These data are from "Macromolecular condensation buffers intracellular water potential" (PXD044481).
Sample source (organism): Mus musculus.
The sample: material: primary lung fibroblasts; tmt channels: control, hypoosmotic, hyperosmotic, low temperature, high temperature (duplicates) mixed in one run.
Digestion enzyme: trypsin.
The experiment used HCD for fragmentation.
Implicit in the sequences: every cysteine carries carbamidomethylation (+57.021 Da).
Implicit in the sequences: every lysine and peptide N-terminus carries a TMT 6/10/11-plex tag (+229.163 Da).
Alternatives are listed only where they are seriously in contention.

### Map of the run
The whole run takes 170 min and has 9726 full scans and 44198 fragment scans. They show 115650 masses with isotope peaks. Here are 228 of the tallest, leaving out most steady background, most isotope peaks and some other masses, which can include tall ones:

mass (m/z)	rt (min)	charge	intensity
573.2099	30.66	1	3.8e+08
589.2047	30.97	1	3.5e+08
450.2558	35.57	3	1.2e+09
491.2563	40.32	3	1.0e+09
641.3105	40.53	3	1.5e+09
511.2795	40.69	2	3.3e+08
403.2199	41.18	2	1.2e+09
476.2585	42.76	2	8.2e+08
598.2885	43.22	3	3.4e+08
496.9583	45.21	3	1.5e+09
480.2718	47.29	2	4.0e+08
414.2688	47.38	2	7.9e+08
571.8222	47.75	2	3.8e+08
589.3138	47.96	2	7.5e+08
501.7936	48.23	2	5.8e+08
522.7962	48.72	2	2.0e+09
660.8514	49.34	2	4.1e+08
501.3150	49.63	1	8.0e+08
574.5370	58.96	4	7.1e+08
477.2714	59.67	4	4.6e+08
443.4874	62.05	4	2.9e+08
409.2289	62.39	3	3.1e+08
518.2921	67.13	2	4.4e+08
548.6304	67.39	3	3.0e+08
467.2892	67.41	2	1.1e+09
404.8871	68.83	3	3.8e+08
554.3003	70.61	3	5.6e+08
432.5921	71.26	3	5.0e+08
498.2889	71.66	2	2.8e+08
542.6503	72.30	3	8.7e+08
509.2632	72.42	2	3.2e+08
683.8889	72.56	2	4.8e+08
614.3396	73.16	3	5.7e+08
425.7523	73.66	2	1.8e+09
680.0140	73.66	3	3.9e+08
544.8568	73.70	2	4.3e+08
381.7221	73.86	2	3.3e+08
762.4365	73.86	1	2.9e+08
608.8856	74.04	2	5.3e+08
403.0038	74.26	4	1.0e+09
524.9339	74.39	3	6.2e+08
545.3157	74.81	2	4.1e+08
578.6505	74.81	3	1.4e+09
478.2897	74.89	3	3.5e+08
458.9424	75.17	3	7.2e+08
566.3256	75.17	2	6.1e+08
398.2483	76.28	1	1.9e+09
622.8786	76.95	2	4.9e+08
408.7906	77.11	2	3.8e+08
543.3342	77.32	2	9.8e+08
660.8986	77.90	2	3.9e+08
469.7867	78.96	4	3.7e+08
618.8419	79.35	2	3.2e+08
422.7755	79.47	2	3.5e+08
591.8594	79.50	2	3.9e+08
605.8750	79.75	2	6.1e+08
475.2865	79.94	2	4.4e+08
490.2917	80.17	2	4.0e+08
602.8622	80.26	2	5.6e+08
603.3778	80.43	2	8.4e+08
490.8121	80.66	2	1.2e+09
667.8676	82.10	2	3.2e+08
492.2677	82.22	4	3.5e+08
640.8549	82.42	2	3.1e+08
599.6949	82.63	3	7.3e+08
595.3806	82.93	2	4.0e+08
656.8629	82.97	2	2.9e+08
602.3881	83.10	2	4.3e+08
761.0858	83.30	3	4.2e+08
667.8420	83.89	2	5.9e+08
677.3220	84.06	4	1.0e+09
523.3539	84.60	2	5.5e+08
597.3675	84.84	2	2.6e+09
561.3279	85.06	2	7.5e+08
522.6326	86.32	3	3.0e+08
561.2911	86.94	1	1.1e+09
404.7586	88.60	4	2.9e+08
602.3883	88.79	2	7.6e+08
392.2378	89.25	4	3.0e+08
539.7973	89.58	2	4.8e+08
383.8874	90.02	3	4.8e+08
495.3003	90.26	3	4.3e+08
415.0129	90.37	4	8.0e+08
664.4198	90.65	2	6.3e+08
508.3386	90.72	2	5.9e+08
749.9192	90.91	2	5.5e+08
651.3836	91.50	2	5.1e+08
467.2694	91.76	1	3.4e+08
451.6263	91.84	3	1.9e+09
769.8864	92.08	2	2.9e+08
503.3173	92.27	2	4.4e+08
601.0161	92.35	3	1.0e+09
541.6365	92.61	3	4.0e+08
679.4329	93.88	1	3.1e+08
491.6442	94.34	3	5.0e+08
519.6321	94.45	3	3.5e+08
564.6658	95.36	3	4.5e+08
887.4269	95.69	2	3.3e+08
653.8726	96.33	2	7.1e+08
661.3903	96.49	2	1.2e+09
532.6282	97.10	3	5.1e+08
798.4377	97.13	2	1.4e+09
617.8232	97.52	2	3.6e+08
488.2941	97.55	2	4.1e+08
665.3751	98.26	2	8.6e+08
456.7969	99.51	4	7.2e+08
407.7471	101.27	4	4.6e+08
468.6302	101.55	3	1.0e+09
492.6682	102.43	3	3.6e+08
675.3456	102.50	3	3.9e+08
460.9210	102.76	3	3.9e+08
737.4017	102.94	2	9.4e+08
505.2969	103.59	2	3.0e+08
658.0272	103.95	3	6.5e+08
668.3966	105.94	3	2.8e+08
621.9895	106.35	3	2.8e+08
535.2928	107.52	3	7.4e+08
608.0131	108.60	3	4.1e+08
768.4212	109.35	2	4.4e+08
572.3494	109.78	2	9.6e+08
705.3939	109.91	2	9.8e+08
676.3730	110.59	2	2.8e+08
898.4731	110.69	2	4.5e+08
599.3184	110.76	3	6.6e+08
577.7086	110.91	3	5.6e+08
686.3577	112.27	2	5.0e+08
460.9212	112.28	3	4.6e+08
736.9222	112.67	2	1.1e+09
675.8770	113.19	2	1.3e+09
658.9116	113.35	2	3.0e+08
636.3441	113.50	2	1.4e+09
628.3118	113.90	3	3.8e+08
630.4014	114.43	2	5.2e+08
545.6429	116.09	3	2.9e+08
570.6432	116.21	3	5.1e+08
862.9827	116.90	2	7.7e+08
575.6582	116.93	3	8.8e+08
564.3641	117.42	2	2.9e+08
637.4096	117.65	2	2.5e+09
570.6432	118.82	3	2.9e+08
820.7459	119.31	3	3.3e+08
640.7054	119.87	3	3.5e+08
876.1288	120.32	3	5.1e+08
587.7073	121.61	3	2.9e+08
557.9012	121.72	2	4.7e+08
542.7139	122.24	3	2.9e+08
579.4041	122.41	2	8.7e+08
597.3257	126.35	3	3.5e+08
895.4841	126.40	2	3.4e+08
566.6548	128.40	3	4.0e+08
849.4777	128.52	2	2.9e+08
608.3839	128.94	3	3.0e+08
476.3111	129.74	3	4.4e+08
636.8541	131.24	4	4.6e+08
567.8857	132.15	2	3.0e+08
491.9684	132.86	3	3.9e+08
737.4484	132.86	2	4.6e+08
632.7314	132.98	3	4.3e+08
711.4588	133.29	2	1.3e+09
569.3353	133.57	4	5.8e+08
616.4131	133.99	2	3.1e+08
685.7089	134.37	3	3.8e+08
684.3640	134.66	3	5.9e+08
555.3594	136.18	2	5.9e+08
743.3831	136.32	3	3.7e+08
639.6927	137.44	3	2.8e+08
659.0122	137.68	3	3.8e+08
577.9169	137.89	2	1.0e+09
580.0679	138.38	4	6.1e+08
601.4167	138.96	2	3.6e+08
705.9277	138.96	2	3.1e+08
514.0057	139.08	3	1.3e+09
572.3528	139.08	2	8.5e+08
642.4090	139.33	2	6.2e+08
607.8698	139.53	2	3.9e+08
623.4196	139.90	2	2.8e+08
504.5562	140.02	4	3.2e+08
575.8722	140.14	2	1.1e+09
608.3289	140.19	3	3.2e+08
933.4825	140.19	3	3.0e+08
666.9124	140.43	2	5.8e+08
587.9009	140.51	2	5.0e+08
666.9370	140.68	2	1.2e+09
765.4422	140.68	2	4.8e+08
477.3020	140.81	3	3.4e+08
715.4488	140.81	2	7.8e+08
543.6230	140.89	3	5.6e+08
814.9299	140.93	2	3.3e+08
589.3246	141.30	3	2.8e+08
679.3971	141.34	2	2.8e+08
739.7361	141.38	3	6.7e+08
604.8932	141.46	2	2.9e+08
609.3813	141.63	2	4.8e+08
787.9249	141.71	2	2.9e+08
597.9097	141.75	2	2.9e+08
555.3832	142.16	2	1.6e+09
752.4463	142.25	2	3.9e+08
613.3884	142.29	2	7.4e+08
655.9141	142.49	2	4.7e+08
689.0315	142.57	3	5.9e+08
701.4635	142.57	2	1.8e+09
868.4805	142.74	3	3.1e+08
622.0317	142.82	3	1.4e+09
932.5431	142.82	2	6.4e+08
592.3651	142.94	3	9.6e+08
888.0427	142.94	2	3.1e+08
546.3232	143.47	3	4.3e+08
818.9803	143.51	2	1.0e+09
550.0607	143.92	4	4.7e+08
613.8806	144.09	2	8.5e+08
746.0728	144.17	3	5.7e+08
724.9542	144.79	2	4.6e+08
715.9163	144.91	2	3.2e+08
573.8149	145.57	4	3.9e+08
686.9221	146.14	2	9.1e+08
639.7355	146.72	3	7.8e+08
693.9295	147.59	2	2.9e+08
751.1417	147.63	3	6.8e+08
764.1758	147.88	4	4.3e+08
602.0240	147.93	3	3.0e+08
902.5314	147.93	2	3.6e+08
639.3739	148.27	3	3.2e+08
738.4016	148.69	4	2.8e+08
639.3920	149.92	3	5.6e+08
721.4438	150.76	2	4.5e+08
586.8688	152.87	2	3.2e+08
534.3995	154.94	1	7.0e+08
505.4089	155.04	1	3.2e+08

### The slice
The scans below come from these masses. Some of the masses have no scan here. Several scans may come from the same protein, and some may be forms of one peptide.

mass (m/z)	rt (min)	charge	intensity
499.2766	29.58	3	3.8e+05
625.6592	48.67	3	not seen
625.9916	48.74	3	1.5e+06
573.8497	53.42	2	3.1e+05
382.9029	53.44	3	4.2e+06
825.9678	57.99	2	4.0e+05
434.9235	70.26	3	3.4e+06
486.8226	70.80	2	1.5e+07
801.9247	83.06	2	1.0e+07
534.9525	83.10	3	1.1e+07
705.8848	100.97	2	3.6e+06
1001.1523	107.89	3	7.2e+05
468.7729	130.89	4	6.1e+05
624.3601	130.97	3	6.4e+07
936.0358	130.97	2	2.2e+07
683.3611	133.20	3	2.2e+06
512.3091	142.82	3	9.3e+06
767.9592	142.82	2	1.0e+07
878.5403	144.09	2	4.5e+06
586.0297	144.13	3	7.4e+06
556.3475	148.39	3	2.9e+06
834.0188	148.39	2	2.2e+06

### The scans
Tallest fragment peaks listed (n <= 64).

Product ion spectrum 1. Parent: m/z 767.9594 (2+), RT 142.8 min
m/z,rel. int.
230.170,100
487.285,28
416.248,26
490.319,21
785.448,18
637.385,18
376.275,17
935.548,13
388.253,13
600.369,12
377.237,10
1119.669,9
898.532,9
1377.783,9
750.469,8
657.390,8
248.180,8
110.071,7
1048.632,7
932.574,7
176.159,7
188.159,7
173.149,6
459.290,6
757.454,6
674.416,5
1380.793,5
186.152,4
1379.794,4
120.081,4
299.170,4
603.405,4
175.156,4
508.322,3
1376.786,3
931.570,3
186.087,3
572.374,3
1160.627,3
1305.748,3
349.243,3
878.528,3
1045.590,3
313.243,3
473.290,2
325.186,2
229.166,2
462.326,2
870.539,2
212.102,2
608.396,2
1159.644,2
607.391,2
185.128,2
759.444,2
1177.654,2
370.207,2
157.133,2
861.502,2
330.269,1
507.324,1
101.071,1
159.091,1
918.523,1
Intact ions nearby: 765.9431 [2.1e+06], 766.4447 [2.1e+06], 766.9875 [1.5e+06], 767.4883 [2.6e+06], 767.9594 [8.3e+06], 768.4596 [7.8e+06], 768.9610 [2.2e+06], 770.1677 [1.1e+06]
Likeliest peptide: WALGQIFNK
Probability: 0.99
Other contenders: none close
From: Alpha-1,3-mannosyl-glycoprotein 2-beta-N-acetylglucosaminyltransferase (Mgat1, P27808)
Fragment ions:
m/z 376.28: y1+
m/z 490.32: y2+
m/z 637.39: y3+
m/z 750.47: y4+
m/z 878.53: y5+
m/z 935.55: y6+
m/z 1048.63: y7+
m/z 1119.67: y8+
m/z 416.25: b1+
m/z 487.29: b2+
m/z 600.37: b3+
m/z 657.39: b4+
m/z 785.45: b5+
m/z 898.53: b6+
m/z 1159.64: b8+
m/z 473.29: y2-NH3+
m/z 861.50: y5-NH3+
m/z 918.52: y6-NH3+
m/z 388.25: a1+
m/z 459.29: a2+
m/z 572.37: a3+
m/z 757.45: a5+
m/z 870.54: a6+
m/z 759.44: parent-NH3++
m/z 157.13: internal-AL-CO
m/z 185.13: internal-AL
m/z 186.09: internal-GQ
m/z 299.17: internal-LGQ
m/z 370.21: internal-ALGQ
m/z 101.07: imm(Q)
m/z 120.08: imm(F)
m/z 159.09: imm(W)
m/z 230.17: tag ion

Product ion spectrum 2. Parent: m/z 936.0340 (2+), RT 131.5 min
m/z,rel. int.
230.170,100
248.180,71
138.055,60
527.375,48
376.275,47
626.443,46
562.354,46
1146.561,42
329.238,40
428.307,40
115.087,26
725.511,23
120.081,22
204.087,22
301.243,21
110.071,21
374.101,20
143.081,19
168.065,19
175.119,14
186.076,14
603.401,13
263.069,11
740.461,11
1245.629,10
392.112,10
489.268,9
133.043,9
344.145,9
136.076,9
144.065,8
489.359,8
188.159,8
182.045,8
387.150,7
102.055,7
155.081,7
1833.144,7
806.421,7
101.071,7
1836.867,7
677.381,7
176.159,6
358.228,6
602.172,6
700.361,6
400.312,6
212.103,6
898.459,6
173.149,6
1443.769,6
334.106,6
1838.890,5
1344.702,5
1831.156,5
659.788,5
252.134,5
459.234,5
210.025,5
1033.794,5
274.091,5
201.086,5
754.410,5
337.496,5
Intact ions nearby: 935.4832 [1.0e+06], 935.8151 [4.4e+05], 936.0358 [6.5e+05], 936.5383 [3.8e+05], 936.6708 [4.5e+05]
Likeliest peptide: VVVVVPNEEDWK
Probability: 0.99
Other contenders: none close
From: Heterogeneous nuclear ribonucleoprotein U-like protein 2 (Hnrnpul2, Q00PI9)
Fragment ions:
m/z 376.28: y1+
m/z 562.35: y2+
m/z 677.38: y3+
m/z 806.42: y4+
m/z 1146.56: y7+
m/z 1245.63: y8+
m/z 1344.70: y9+
m/z 1443.77: y10+
m/z 329.24: b1+
m/z 428.31: b2+
m/z 527.38: b3+
m/z 626.44: b4+
m/z 725.51: b5+
m/z 301.24: a1+
m/z 400.31: a2+
m/z 102.06: imm(E)
m/z 230.17: tag ion

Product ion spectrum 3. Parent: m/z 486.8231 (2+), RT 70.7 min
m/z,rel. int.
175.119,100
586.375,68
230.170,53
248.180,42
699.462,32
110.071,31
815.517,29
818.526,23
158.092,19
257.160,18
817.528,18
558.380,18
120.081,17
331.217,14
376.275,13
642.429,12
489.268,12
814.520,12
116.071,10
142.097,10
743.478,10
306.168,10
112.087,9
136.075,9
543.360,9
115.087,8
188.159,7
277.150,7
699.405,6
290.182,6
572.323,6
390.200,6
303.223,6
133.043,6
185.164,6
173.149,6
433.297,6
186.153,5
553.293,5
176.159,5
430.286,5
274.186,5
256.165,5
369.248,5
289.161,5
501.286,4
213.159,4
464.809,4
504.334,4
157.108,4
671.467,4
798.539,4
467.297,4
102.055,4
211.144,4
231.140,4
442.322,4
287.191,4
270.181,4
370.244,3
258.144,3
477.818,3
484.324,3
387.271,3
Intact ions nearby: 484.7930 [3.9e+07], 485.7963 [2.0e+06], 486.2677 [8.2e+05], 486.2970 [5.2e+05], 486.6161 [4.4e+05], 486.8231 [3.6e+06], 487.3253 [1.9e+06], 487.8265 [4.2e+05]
Likeliest peptide: TVGVIVR
Probability: 0.95
Other contenders: none close
From: Transcription elongation factor SPT5 (Supt5h, O55201)
Fragment ions:
m/z 175.12: y1+
m/z 274.19: y2+
m/z 387.27: y3+
m/z 543.36: y5+
m/z 642.43: y6+
m/z 331.22: b1+
m/z 430.29: b2+
m/z 586.38: b4+
m/z 699.46: b5+
m/z 157.11: y1-H2O+
m/z 158.09: y1-NH3+
m/z 257.16: y2-NH3+
m/z 370.24: y3-NH3+
m/z 303.22: a1+
m/z 558.38: a4+
m/z 671.47: a5+
m/z 477.82: parent-H2O++
m/z 256.17: internal-VGV
m/z 270.18: internal-GVI
m/z 369.25: internal-VGVI
m/z 112.09: imm(R-NH3)
m/z 230.17: tag ion

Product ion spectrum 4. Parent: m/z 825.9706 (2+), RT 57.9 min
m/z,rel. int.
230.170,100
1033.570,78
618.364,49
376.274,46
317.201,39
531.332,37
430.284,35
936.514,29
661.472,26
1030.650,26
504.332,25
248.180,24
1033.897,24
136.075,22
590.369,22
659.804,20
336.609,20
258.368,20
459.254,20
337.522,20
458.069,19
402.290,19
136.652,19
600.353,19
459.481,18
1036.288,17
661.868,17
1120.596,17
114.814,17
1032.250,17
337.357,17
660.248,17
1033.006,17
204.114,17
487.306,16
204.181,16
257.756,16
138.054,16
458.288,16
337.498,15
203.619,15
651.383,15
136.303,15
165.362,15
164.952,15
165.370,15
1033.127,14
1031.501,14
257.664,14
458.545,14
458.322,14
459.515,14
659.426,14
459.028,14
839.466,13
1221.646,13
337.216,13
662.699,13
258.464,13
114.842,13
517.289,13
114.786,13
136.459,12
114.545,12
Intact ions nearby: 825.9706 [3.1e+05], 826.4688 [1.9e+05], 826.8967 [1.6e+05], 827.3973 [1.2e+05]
Likeliest peptide: SITSPPSTSSTK
Probability: 0.99
Other contenders: none close
From: Nuclear factor 1 X-type (Nfix, P70257)
Fragment ions:
m/z 376.27: y1+
m/z 651.38: y4+
m/z 839.47: y6+
m/z 936.51: y7+
m/z 1033.57: y8+
m/z 517.29: y8++
m/z 1120.60: y9+
m/z 1221.65: y10+
m/z 317.20: b1+
m/z 430.28: b2+
m/z 531.33: b3+
m/z 618.36: b4+
m/z 600.35: b4-H2O+
m/z 402.29: a2+
m/z 590.37: a4+
m/z 230.17: tag ion

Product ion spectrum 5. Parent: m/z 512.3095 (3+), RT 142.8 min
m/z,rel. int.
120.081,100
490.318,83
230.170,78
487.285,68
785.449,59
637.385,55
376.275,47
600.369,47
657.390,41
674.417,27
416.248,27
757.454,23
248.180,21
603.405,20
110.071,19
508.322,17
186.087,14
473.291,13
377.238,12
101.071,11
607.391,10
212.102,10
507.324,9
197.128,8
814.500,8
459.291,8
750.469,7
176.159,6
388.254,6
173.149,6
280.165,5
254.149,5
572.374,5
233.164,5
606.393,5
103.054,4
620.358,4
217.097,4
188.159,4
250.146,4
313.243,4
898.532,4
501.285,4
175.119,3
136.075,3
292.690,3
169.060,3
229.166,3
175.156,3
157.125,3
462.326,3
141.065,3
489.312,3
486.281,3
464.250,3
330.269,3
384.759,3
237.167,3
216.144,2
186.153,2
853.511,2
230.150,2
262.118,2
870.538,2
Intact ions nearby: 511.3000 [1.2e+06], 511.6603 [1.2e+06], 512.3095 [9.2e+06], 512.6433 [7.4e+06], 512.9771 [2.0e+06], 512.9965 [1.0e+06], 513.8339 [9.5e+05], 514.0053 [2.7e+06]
The same neutral mass as scan 1, at another charge and at about the same time. Shared peaks include scan 1's b3+, b4+, b5+, b6+, y1+, y2+, y3+ and y4+.
Likeliest peptide: WALGQIFNK
Probability: 0.99
Other contenders: none close
From: Alpha-1,3-mannosyl-glycoprotein 2-beta-N-acetylglucosaminyltransferase (Mgat1, P27808)
Fragment ions:
m/z 376.28: y1+
m/z 490.32: y2+
m/z 637.39: y3+
m/z 750.47: y4+
m/z 416.25: b1+
m/z 487.29: b2+
m/z 600.37: b3+
m/z 657.39: b4+
m/z 785.45: b5+
m/z 898.53: b6+
m/z 473.29: y2-NH3+
m/z 620.36: y3-NH3+
m/z 388.25: a1+
m/z 459.29: a2+
m/z 572.37: a3+
m/z 757.45: a5+
m/z 870.54: a6+
m/z 186.09: internal-GQ
m/z 262.12: internal-FN
m/z 101.07: imm(Q)
m/z 120.08: imm(F)
m/z 230.17: tag ion

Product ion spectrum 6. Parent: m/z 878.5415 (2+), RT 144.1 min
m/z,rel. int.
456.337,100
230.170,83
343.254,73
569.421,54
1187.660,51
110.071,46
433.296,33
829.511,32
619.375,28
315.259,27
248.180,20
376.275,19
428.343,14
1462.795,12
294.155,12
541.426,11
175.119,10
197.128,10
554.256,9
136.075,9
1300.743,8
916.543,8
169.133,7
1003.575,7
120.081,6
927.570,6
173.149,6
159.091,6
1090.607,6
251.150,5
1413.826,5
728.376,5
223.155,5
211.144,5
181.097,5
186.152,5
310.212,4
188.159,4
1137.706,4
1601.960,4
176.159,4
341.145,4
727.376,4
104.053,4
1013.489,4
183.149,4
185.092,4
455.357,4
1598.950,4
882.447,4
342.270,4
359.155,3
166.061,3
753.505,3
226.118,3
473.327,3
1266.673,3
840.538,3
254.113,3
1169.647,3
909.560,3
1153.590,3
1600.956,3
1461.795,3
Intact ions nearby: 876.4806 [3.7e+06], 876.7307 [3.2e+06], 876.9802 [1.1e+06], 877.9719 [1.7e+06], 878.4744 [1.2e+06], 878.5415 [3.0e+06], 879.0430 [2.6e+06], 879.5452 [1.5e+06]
Likeliest peptide: LLLPSSSPLWGK
Probability: 0.99
Other contenders: none close
From: Nucleolar complex protein 2 homolog (Noc2l, Q9WV70)
Fragment ions:
m/z 376.28: y1+
m/z 433.30: y2+
m/z 619.38: y3+
m/z 829.51: y5+
m/z 916.54: y6+
m/z 1003.58: y7+
m/z 1090.61: y8+
m/z 1187.66: y9+
m/z 1300.74: y10+
m/z 1413.83: y11+
m/z 343.25: b1+
m/z 456.34: b2+
m/z 569.42: b3+
m/z 753.51: b5+
m/z 840.54: b6+
m/z 927.57: b7+
m/z 1137.71: b9+
m/z 1169.65: y9-H2O+
m/z 909.56: b7-H2O+
m/z 315.26: a1+
m/z 428.34: a2+
m/z 541.43: a3+
m/z 183.15: internal-LP-CO
m/z 185.09: internal-PS
m/z 211.14: internal-LP
m/z 359.16: internal-PSSS
m/z 159.09: imm(W)
m/z 230.17: tag ion

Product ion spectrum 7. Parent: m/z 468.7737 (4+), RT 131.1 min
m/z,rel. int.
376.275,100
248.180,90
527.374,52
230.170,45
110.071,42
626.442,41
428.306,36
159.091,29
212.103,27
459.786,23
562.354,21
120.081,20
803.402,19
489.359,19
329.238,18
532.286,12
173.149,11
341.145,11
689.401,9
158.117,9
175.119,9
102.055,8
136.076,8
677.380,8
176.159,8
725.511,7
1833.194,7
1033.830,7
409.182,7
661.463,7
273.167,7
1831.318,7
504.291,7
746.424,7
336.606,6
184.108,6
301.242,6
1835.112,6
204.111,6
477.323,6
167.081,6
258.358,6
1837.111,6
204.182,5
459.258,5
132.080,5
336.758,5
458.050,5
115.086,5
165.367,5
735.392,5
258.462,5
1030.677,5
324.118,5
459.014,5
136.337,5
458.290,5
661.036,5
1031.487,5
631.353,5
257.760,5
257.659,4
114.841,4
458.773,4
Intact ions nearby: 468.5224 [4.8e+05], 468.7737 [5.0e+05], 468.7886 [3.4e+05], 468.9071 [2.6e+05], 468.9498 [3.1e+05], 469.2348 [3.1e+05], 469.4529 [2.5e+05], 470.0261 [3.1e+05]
Likeliest peptide: VVVVVPNEEDWK picked at isotope +1
Probability: 0.99
Other contenders: none close
From: Heterogeneous nuclear ribonucleoprotein U-like protein 2 (Hnrnpul2, Q00PI9)
Fragment ions:
m/z 376.28: y1+
m/z 562.35: y2+
m/z 677.38: y3+
m/z 329.24: b1+
m/z 428.31: b2+
m/z 527.37: b3+
m/z 626.44: b4+
m/z 725.51: b5+
m/z 273.17: y2-NH3++
m/z 301.24: a1+
m/z 341.15: internal-PNE
m/z 102.06: imm(E)
m/z 159.09: imm(W)
m/z 230.17: tag ion

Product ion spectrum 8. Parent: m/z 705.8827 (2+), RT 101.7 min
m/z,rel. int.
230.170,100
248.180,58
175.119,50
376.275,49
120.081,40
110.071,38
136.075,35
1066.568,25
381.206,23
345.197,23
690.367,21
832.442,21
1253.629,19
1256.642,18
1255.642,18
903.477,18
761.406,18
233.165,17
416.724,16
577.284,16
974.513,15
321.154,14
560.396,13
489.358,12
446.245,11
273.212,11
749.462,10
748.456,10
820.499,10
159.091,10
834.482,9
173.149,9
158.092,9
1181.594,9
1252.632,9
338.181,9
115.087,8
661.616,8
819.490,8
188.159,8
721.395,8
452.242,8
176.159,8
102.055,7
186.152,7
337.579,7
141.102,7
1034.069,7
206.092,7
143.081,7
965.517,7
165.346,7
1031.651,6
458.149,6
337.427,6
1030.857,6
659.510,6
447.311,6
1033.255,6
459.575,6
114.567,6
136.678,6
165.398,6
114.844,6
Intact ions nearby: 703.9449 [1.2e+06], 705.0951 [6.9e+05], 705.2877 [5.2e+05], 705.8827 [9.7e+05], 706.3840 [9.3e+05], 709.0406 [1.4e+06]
Likeliest peptide: DTMLAAAAVYR
Probability: 0.99
Other contenders: none close
From: Arginine-hydroxylase NDUFAF5, mitochondrial (Ndufaf5, A2APY7)
Fragment ions:
m/z 175.12: y1+
m/z 338.18: y2+
m/z 721.40: y7+
m/z 834.48: y8+
m/z 965.52: y9+
m/z 1066.57: y10+
m/z 345.20: b1+
m/z 446.25: b2+
m/z 577.28: b3+
m/z 690.37: b4+
m/z 761.41: b5+
m/z 832.44: b6+
m/z 903.48: b7+
m/z 974.51: b8+
m/z 158.09: y1-NH3+
m/z 321.15: y2-NH3+
m/z 136.08: imm(Y)
m/z 230.17: tag ion

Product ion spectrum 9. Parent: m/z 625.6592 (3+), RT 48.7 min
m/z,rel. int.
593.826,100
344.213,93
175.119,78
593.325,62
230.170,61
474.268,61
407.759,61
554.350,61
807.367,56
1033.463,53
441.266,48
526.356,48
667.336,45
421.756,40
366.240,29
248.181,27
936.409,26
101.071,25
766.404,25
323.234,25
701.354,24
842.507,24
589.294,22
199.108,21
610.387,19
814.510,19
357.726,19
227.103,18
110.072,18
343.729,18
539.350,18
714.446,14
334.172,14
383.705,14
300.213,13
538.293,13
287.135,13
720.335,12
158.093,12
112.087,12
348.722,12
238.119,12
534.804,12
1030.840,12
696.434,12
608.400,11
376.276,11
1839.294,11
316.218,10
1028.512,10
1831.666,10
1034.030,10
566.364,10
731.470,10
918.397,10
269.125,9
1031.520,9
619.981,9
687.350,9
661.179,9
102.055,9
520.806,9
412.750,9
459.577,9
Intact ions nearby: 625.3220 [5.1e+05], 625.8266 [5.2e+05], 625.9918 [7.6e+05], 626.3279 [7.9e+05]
Likeliest peptide: RAVASQPESMDAVER
Probability: 0.99
Other contenders: none close
From: 4'-phosphopantetheine phosphatase (Pank4, Q80YV4)
Fragment ions:
m/z 175.12: y1+
m/z 474.27: y4+
m/z 589.29: y5+
m/z 720.34: y6+
m/z 807.37: y7+
m/z 936.41: y8+
m/z 1033.46: y9+
m/z 714.45: b5+
m/z 357.73: b5++
m/z 842.51: b6+
m/z 421.76: b6++
m/z 534.80: b8++
m/z 701.35: b11++
m/z 158.09: y1-NH3+
m/z 287.14: y2-NH3+
m/z 918.40: y8-H2O+
m/z 539.35: b3-NH3+
m/z 610.39: b4-NH3+
m/z 696.43: b5-H2O+
m/z 348.72: b5-H2O++
m/z 412.75: b6-H2O++
m/z 814.51: a6+
m/z 619.98: parent-NH3+++
m/z 101.07: imm(Q)
m/z 102.06: imm(E)
m/z 112.09: imm(R-NH3)
m/z 230.17: tag ion

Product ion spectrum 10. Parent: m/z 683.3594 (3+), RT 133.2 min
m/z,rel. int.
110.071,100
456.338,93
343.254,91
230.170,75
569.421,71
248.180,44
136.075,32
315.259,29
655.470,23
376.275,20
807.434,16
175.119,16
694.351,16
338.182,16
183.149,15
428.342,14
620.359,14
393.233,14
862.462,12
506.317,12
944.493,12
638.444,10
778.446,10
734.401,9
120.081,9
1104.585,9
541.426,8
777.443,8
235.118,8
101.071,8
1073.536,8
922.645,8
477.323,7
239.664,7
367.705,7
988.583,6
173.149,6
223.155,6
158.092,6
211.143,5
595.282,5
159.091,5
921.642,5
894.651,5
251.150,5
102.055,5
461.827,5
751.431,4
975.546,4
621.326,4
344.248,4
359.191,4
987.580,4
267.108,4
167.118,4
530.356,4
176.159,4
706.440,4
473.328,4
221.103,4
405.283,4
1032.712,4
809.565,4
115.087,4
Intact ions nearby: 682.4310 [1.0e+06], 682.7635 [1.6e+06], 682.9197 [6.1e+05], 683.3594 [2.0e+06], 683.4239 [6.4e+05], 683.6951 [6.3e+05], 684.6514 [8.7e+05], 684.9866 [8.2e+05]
Likeliest peptide: YINNQLEHLVQEYR
Probability: 0.99
Other contenders: none close
From: Intraflagellar transport protein 57 homolog (Ift57, Q8BXG3)
Fragment ions:
m/z 175.12: y1+
m/z 338.18: y2+
m/z 595.28: y4+
m/z 694.35: y5+
m/z 807.43: y6+
m/z 944.49: y7+
m/z 1073.54: y8+
m/z 393.23: b1+
m/z 506.32: b2+
m/z 620.36: b3+
m/z 734.40: b4+
m/z 862.46: b5+
m/z 975.55: b6+
m/z 1104.59: b7+
m/z 621.33: b8++
m/z 158.09: y1-NH3+
m/z 101.07: imm(Q)
m/z 102.06: imm(E)
m/z 110.07: imm(H)
m/z 136.08: imm(Y)
m/z 230.17: tag ion

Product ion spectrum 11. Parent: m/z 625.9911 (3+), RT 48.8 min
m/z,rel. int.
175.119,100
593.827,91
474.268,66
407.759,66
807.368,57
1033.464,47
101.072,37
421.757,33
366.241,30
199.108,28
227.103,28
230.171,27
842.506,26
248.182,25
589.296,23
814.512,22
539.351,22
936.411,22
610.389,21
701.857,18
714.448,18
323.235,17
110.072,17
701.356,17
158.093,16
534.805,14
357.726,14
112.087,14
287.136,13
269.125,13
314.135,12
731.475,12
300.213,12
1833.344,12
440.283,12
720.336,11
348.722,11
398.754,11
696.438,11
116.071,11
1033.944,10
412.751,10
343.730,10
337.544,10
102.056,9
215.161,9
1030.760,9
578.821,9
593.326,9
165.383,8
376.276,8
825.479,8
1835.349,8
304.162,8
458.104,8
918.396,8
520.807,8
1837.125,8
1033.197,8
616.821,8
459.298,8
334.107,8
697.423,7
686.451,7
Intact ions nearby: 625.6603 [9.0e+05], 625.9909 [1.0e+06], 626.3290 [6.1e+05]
Likeliest peptide: RAVASQPESMDAVER picked at isotope +1
Probability: 0.99
Other contenders: none close
From: 4'-phosphopantetheine phosphatase (Pank4, Q80YV4)
Fragment ions:
m/z 175.12: y1+
m/z 304.16: y2+
m/z 474.27: y4+
m/z 589.30: y5+
m/z 720.34: y6+
m/z 807.37: y7+
m/z 936.41: y8+
m/z 1033.46: y9+
m/z 714.45: b5+
m/z 357.73: b5++
m/z 842.51: b6+
m/z 421.76: b6++
m/z 534.81: b8++
m/z 701.36: b11++
m/z 158.09: y1-NH3+
m/z 287.14: y2-NH3+
m/z 918.40: y8-H2O+
m/z 440.28: b2-NH3+
m/z 539.35: b3-NH3+
m/z 610.39: b4-NH3+
m/z 696.44: b5-H2O+
m/z 697.42: b5-NH3+
m/z 348.72: b5-H2O++
m/z 825.48: b6-NH3+
m/z 412.75: b6-H2O++
m/z 686.45: a5+
m/z 814.51: a6+
m/z 199.11: internal-PE-CO
m/z 227.10: internal-PE
m/z 314.14: internal-PES
m/z 334.11: internal-SMD
m/z 101.07: imm(Q)
m/z 102.06: imm(E)
m/z 112.09: imm(R-NH3)
m/z 230.17: tag ion
m/z 701.86: b11++ M+1

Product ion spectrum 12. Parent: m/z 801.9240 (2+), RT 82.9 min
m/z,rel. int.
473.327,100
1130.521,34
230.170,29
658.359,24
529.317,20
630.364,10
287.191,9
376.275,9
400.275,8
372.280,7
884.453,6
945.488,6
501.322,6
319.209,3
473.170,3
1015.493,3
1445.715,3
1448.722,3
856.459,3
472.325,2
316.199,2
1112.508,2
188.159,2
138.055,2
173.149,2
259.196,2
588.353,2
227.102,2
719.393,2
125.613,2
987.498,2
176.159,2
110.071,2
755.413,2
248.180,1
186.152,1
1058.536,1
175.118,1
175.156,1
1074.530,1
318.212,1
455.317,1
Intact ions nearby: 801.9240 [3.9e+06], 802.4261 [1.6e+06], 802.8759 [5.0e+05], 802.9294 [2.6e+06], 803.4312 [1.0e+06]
Likeliest peptide: GLEEPEMDPK
Probability: 0.99
Other contenders: none close
From: Heterogeneous nuclear ribonucleoprotein U-like protein 2 (Hnrnpul2, Q00PI9)
Fragment ions:
m/z 376.28: y1+
m/z 473.33: y2+
m/z 588.35: y3+
m/z 719.39: y4+
m/z 945.49: y6+
m/z 1074.53: y7+
m/z 287.19: b1+
m/z 400.28: b2+
m/z 529.32: b3+
m/z 658.36: b4+
m/z 755.41: b5+
m/z 884.45: b6+
m/z 1015.49: b7+
m/z 1130.52: b8+
m/z 455.32: y2-H2O+
m/z 1112.51: b8-H2O+
m/z 259.20: a1+
m/z 372.28: a2+
m/z 501.32: a3+
m/z 630.36: a4+
m/z 856.46: a6+
m/z 987.50: a7+
m/z 227.10: internal-EP
m/z 473.17: internal-PEMD
m/z 230.17: tag ion

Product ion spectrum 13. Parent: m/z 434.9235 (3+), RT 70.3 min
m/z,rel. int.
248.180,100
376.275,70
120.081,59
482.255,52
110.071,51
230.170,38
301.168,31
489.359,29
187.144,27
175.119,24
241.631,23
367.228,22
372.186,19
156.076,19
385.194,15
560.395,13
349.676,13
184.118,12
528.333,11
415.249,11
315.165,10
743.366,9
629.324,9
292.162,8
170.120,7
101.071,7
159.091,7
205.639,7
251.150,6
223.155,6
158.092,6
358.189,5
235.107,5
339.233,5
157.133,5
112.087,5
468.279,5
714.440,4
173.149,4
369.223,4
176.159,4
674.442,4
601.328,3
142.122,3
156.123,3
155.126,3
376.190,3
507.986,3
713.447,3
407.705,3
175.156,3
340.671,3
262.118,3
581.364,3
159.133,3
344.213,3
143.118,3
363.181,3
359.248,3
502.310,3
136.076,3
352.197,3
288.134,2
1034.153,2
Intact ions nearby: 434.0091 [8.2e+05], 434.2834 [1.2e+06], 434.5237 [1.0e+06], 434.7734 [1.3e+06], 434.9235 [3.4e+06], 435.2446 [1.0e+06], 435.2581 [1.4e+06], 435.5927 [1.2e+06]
Likeliest peptide: HDFNALK
Probability: 0.99
Other contenders: none close
From: Interferon-stimulated gene 20 kDa protein (Isg20, Q9JL16)
Fragment ions:
m/z 376.28: y1+
m/z 489.36: y2+
m/z 560.40: y3+
m/z 674.44: y4+
m/z 367.23: b1+
m/z 184.12: b1++
m/z 482.26: b2+
m/z 241.63: b2++
m/z 629.32: b3+
m/z 315.17: b3++
m/z 743.37: b4+
m/z 372.19: b4++
m/z 407.71: b5++
m/z 359.25: y1-NH3+
m/z 363.18: b4-H2O++
m/z 339.23: a1+
m/z 601.33: a3+
m/z 262.12: internal-FN
m/z 110.07: imm(H)
m/z 120.08: imm(F)
m/z 230.17: tag ion

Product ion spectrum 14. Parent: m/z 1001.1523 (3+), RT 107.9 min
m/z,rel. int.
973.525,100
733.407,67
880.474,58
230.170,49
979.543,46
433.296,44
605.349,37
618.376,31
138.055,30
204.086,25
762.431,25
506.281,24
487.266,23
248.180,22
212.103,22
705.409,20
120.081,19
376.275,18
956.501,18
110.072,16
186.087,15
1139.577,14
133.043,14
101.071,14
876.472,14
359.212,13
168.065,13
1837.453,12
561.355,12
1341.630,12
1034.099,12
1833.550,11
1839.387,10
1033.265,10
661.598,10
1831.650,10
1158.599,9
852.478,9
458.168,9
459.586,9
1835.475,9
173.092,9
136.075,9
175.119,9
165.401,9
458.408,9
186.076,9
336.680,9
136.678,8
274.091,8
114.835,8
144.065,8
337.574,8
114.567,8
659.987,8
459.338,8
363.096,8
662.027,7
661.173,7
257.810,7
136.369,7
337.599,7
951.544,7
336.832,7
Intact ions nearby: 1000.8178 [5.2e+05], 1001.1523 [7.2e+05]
Likeliest peptide: EFVQFVCSDGSGQATGQPNGSGQGK picked at isotope +1
Probability: 0.95
Other contenders: EFVQFVCSDGSGQ[Deamidated]ATGQPNGSGQGK (confidence 0.05)
From: Nuclear factor 1 X-type (Nfix, P70257)
Fragment ions, assuming the first:
m/z 376.28: y1+
m/z 433.30: y2+
m/z 561.36: y3+
m/z 618.38: y4+
m/z 705.41: y5+
m/z 762.43: y6+
m/z 876.47: y7+
m/z 973.53: y8+
m/z 487.27: y8++
m/z 1158.60: y10+
m/z 359.21: b1+
m/z 506.28: b2+
m/z 605.35: b3+
m/z 733.41: b4+
m/z 880.47: b5+
m/z 979.54: b6+
m/z 1139.58: b7+
m/z 1341.63: b9+
m/z 956.50: y8-NH3+
m/z 852.48: a5+
m/z 951.54: a6+
m/z 173.09: internal-AT
m/z 186.09: internal-GQ
m/z 212.10: internal-PN
m/z 363.10: internal-CSD
m/z 101.07: imm(Q)
m/z 120.08: imm(F)
m/z 133.04: imm(C(cam))
m/z 230.17: tag ion

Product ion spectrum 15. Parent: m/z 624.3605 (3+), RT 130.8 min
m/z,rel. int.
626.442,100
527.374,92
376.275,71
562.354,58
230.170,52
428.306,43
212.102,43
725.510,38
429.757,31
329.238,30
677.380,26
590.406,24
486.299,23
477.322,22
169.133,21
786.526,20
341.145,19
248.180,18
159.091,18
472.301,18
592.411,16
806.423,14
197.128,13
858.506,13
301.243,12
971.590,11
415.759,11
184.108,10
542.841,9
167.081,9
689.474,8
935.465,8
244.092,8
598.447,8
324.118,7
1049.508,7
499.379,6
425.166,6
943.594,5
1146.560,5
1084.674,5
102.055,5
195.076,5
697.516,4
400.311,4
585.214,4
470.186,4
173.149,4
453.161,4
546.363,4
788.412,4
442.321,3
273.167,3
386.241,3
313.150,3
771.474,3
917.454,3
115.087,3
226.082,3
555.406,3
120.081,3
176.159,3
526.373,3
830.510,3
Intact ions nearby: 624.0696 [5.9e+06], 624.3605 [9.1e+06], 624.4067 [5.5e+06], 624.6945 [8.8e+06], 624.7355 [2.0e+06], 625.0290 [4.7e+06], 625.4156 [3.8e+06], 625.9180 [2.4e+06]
The same neutral mass as scan 2, in a different charge state. Recurring here: that scan's b3+, b4+, b5+, y1+, y2+, y3+, y4+ and y7+.
Likeliest peptide: VVVVVPNEEDWK
Probability: 0.99
Other contenders: none close
From: Heterogeneous nuclear ribonucleoprotein U-like protein 2 (Hnrnpul2, Q00PI9)
Fragment ions:
m/z 376.28: y1+
m/z 562.35: y2+
m/z 677.38: y3+
m/z 806.42: y4+
m/z 935.47: y5+
m/z 1049.51: y6+
m/z 1146.56: y7+
m/z 329.24: b1+
m/z 428.31: b2+
m/z 527.37: b3+
m/z 626.44: b4+
m/z 725.51: b5+
m/z 273.17: y2-NH3++
m/z 788.41: y4-H2O+
m/z 917.45: y5-H2O+
m/z 301.24: a1+
m/z 400.31: a2+
m/z 499.38: a3+
m/z 598.45: a4+
m/z 697.52: a5+
m/z 169.13: internal-VP-CO
m/z 184.11: internal-PN-CO
m/z 197.13: internal-VP
m/z 212.10: internal-PN
m/z 226.08: internal-NE-H2O
m/z 244.09: internal-NE
m/z 341.15: internal-PNE
m/z 470.19: internal-PNEE
m/z 585.21: internal-PNEED
m/z 102.06: imm(E)
m/z 159.09: imm(W)
m/z 230.17: tag ion

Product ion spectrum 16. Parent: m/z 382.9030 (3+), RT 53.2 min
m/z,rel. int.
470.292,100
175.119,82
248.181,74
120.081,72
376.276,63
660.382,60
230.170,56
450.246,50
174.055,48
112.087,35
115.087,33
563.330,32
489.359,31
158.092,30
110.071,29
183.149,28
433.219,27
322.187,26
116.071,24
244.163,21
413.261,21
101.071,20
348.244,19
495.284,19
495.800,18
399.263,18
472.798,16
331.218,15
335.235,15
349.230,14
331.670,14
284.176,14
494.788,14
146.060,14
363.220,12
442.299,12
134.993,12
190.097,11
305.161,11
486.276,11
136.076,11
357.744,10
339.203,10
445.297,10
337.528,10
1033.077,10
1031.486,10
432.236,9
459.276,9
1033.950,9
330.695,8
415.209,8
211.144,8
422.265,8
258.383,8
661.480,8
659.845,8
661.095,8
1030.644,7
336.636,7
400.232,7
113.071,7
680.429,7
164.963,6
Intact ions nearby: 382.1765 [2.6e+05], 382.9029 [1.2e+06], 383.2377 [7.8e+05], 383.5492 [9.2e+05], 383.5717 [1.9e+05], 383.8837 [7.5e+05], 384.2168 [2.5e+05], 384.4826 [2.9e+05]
Likeliest peptide: TRPLQFR
Probability: 0.99
Other contenders: none close
From: Aldehyde dehydrogenase, dimeric NADP-preferring (Aldh3a1, P47739)
Fragment ions:
m/z 175.12: y1+
m/z 322.19: y2+
m/z 450.25: y3+
m/z 563.33: y4+
m/z 660.38: y5+
m/z 330.70: y5++
m/z 331.22: b1+
m/z 244.16: b2++
m/z 349.23: b4++
m/z 413.26: b5++
m/z 158.09: y1-NH3+
m/z 305.16: y2-NH3+
m/z 432.24: y3-H2O+
m/z 433.22: y3-NH3+
m/z 400.23: y6-NH3++
m/z 470.29: b2-NH3+
m/z 284.18: b3-NH3++
m/z 680.43: b4-NH3+
m/z 183.15: internal-PL-CO
m/z 211.14: internal-PL
m/z 339.20: internal-PLQ
m/z 101.07: imm(Q)
m/z 112.09: imm(R-NH3)
m/z 120.08: imm(F)
m/z 230.17: tag ion

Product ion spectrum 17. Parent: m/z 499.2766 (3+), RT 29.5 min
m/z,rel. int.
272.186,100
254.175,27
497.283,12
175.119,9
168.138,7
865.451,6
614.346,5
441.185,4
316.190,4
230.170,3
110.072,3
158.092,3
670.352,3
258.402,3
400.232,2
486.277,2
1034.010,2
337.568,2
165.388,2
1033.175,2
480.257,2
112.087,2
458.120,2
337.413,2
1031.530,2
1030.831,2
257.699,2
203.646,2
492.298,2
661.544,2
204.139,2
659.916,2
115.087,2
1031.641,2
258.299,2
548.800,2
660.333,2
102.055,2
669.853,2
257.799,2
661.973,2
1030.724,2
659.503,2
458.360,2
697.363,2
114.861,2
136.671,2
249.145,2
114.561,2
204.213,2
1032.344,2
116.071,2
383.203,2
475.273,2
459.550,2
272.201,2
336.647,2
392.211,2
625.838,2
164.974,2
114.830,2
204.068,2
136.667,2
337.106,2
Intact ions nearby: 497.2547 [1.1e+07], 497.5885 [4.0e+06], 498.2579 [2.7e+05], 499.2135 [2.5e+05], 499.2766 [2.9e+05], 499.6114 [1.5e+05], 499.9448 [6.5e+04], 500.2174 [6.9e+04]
Likeliest peptide: SASRPAAEPPGAR
Probability: 0.99
Other contenders: none close
From: Protein FAM171A2 (Fam171a2, A2A699)
Fragment ions:
m/z 175.12: y1+
m/z 400.23: y4+
m/z 497.28: y5+
m/z 249.15: y5++
m/z 697.36: y7+
m/z 865.45: y9+
m/z 475.27: b3+
m/z 316.19: b4++
m/z 548.80: b9++
m/z 625.84: b11++
m/z 158.09: y1-NH3+
m/z 383.20: y4-NH3+
m/z 480.26: y5-NH3+
m/z 614.35: b4-NH3+
m/z 102.06: imm(E)
m/z 112.09: imm(R-NH3)
m/z 230.17: tag ion

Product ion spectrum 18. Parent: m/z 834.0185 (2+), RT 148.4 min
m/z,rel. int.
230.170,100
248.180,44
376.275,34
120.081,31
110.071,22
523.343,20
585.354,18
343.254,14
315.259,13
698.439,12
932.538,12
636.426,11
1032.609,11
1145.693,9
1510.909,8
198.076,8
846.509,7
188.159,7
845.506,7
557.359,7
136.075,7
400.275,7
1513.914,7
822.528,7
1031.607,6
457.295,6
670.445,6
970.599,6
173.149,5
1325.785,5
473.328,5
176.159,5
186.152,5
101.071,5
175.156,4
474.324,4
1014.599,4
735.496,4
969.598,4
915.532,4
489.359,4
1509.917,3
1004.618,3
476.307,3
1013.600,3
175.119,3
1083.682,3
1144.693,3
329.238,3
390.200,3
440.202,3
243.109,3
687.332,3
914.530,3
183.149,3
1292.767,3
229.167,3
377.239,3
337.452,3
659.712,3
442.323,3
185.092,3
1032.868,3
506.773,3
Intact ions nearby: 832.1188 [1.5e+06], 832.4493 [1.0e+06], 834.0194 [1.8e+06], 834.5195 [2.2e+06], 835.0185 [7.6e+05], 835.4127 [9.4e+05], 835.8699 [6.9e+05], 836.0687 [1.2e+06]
Likeliest peptide: LGGQLFSVIFK
Probability: 0.99
Other contenders: none close
From: 4'-phosphopantetheine phosphatase (Pank4, Q80YV4)
Fragment ions:
m/z 376.28: y1+
m/z 523.34: y2+
m/z 636.43: y3+
m/z 735.50: y4+
m/z 822.53: y5+
m/z 969.60: y6+
m/z 343.25: b1+
m/z 400.28: b2+
m/z 457.30: b3+
m/z 585.35: b4+
m/z 698.44: b5+
m/z 845.51: b6+
m/z 932.54: b7+
m/z 1031.61: b8+
m/z 1144.69: b9+
m/z 914.53: b7-H2O+
m/z 1013.60: b8-H2O+
m/z 315.26: a1+
m/z 557.36: a4+
m/z 670.45: a5+
m/z 243.11: internal-GGQ
m/z 101.07: imm(Q)
m/z 120.08: imm(F)
m/z 230.17: tag ion
m/z 846.51: b6+ M+1

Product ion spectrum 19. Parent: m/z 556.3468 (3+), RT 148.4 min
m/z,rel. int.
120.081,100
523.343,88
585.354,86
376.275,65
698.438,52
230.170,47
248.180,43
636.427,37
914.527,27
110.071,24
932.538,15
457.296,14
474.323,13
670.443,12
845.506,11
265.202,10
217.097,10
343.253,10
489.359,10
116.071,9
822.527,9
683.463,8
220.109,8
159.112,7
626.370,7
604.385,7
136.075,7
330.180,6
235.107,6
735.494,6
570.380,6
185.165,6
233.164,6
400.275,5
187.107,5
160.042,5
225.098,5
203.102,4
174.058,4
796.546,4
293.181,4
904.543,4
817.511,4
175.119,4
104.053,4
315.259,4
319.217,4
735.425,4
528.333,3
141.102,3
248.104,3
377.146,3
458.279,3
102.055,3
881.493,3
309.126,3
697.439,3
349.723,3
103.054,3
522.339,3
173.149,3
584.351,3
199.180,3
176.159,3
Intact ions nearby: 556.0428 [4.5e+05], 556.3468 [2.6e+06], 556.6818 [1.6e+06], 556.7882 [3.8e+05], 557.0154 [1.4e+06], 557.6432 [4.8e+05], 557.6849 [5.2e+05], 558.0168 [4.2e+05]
The same neutral mass as scan 18, in a different charge state and at about the same time. Recurring here: scan 18's b5+, b6+, b7+, y1+, y2+, y3+, y4+ and y5+.
Likeliest peptide: LGGQLFSVIFK
Probability: 0.99
Other contenders: none close
From: 4'-phosphopantetheine phosphatase (Pank4, Q80YV4)
Fragment ions:
m/z 376.28: y1+
m/z 523.34: y2+
m/z 636.43: y3+
m/z 735.49: y4+
m/z 822.53: y5+
m/z 343.25: b1+
m/z 400.28: b2+
m/z 457.30: b3+
m/z 585.35: b4+
m/z 698.44: b5+
m/z 845.51: b6+
m/z 932.54: b7+
m/z 914.53: b7-H2O+
m/z 315.26: a1+
m/z 670.44: a5+
m/z 817.51: a6+
m/z 904.54: a7+
m/z 159.11: internal-SV-CO
m/z 187.11: internal-SV
m/z 217.10: internal-FS-H2O
m/z 235.11: internal-FS
m/z 120.08: imm(F)
m/z 230.17: tag ion

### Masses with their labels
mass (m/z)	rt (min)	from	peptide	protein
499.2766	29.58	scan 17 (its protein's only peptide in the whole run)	SASRPAAEPPGAR	Fam171a2 (rests on one peptide)
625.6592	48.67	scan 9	RAVASQPESMDAVER	Pank4
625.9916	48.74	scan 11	RAVASQPESMDAVER picked at isotope +1	Pank4
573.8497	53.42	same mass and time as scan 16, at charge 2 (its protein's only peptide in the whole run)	TRPLQFR	Aldh3a1 (rests on one peptide)
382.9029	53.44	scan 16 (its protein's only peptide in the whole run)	TRPLQFR	Aldh3a1 (rests on one peptide)
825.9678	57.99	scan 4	SITSPPSTSSTK	Nfix
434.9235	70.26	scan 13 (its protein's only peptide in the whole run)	HDFNALK	Isg20 (rests on one peptide)
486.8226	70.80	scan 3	TVGVIVR	Supt5h
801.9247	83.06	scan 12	GLEEPEMDPK	Hnrnpul2
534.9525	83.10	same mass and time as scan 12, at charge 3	GLEEPEMDPK	Hnrnpul2
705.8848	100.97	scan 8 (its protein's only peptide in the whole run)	DTMLAAAAVYR	Ndufaf5 (rests on one peptide)
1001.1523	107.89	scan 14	EFVQFVCSDGSGQATGQPNGSGQGK picked at isotope +1	Nfix
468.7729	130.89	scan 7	VVVVVPNEEDWK picked at isotope +1	Hnrnpul2
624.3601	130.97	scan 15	VVVVVPNEEDWK	Hnrnpul2
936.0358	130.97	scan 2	VVVVVPNEEDWK	Hnrnpul2
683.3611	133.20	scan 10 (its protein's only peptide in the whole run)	YINNQLEHLVQEYR	Ift57 (rests on one peptide)
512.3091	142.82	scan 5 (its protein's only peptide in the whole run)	WALGQIFNK	Mgat1 (rests on one peptide)
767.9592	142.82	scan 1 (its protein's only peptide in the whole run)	WALGQIFNK	Mgat1 (rests on one peptide)
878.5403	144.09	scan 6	LLLPSSSPLWGK	Noc2l
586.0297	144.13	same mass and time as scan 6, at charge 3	LLLPSSSPLWGK	Noc2l
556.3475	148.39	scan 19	LGGQLFSVIFK	Pank4
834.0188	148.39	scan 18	LGGQLFSVIFK	Pank4

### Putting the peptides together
- Scans 2, 7, 12 and 15: 2 peptides of Heterogeneous nuclear ribonucleoprotein U-like protein 2 (Hnrnpul2, Q00PI9). These scans cover residues 495-504 and 557-568 of its 745 residues.
- Scans 4 and 14: 2 peptides of Nuclear factor 1 X-type (Nfix, P70257). These scans cover residues 265-276 and 402-426 of its 488 residues.
- Scans 9, 11, 18 and 19: 2 peptides of 4'-phosphopantetheine phosphatase (Pank4, Q80YV4). These scans cover residues 462-476 and 804-814 of its 820 residues.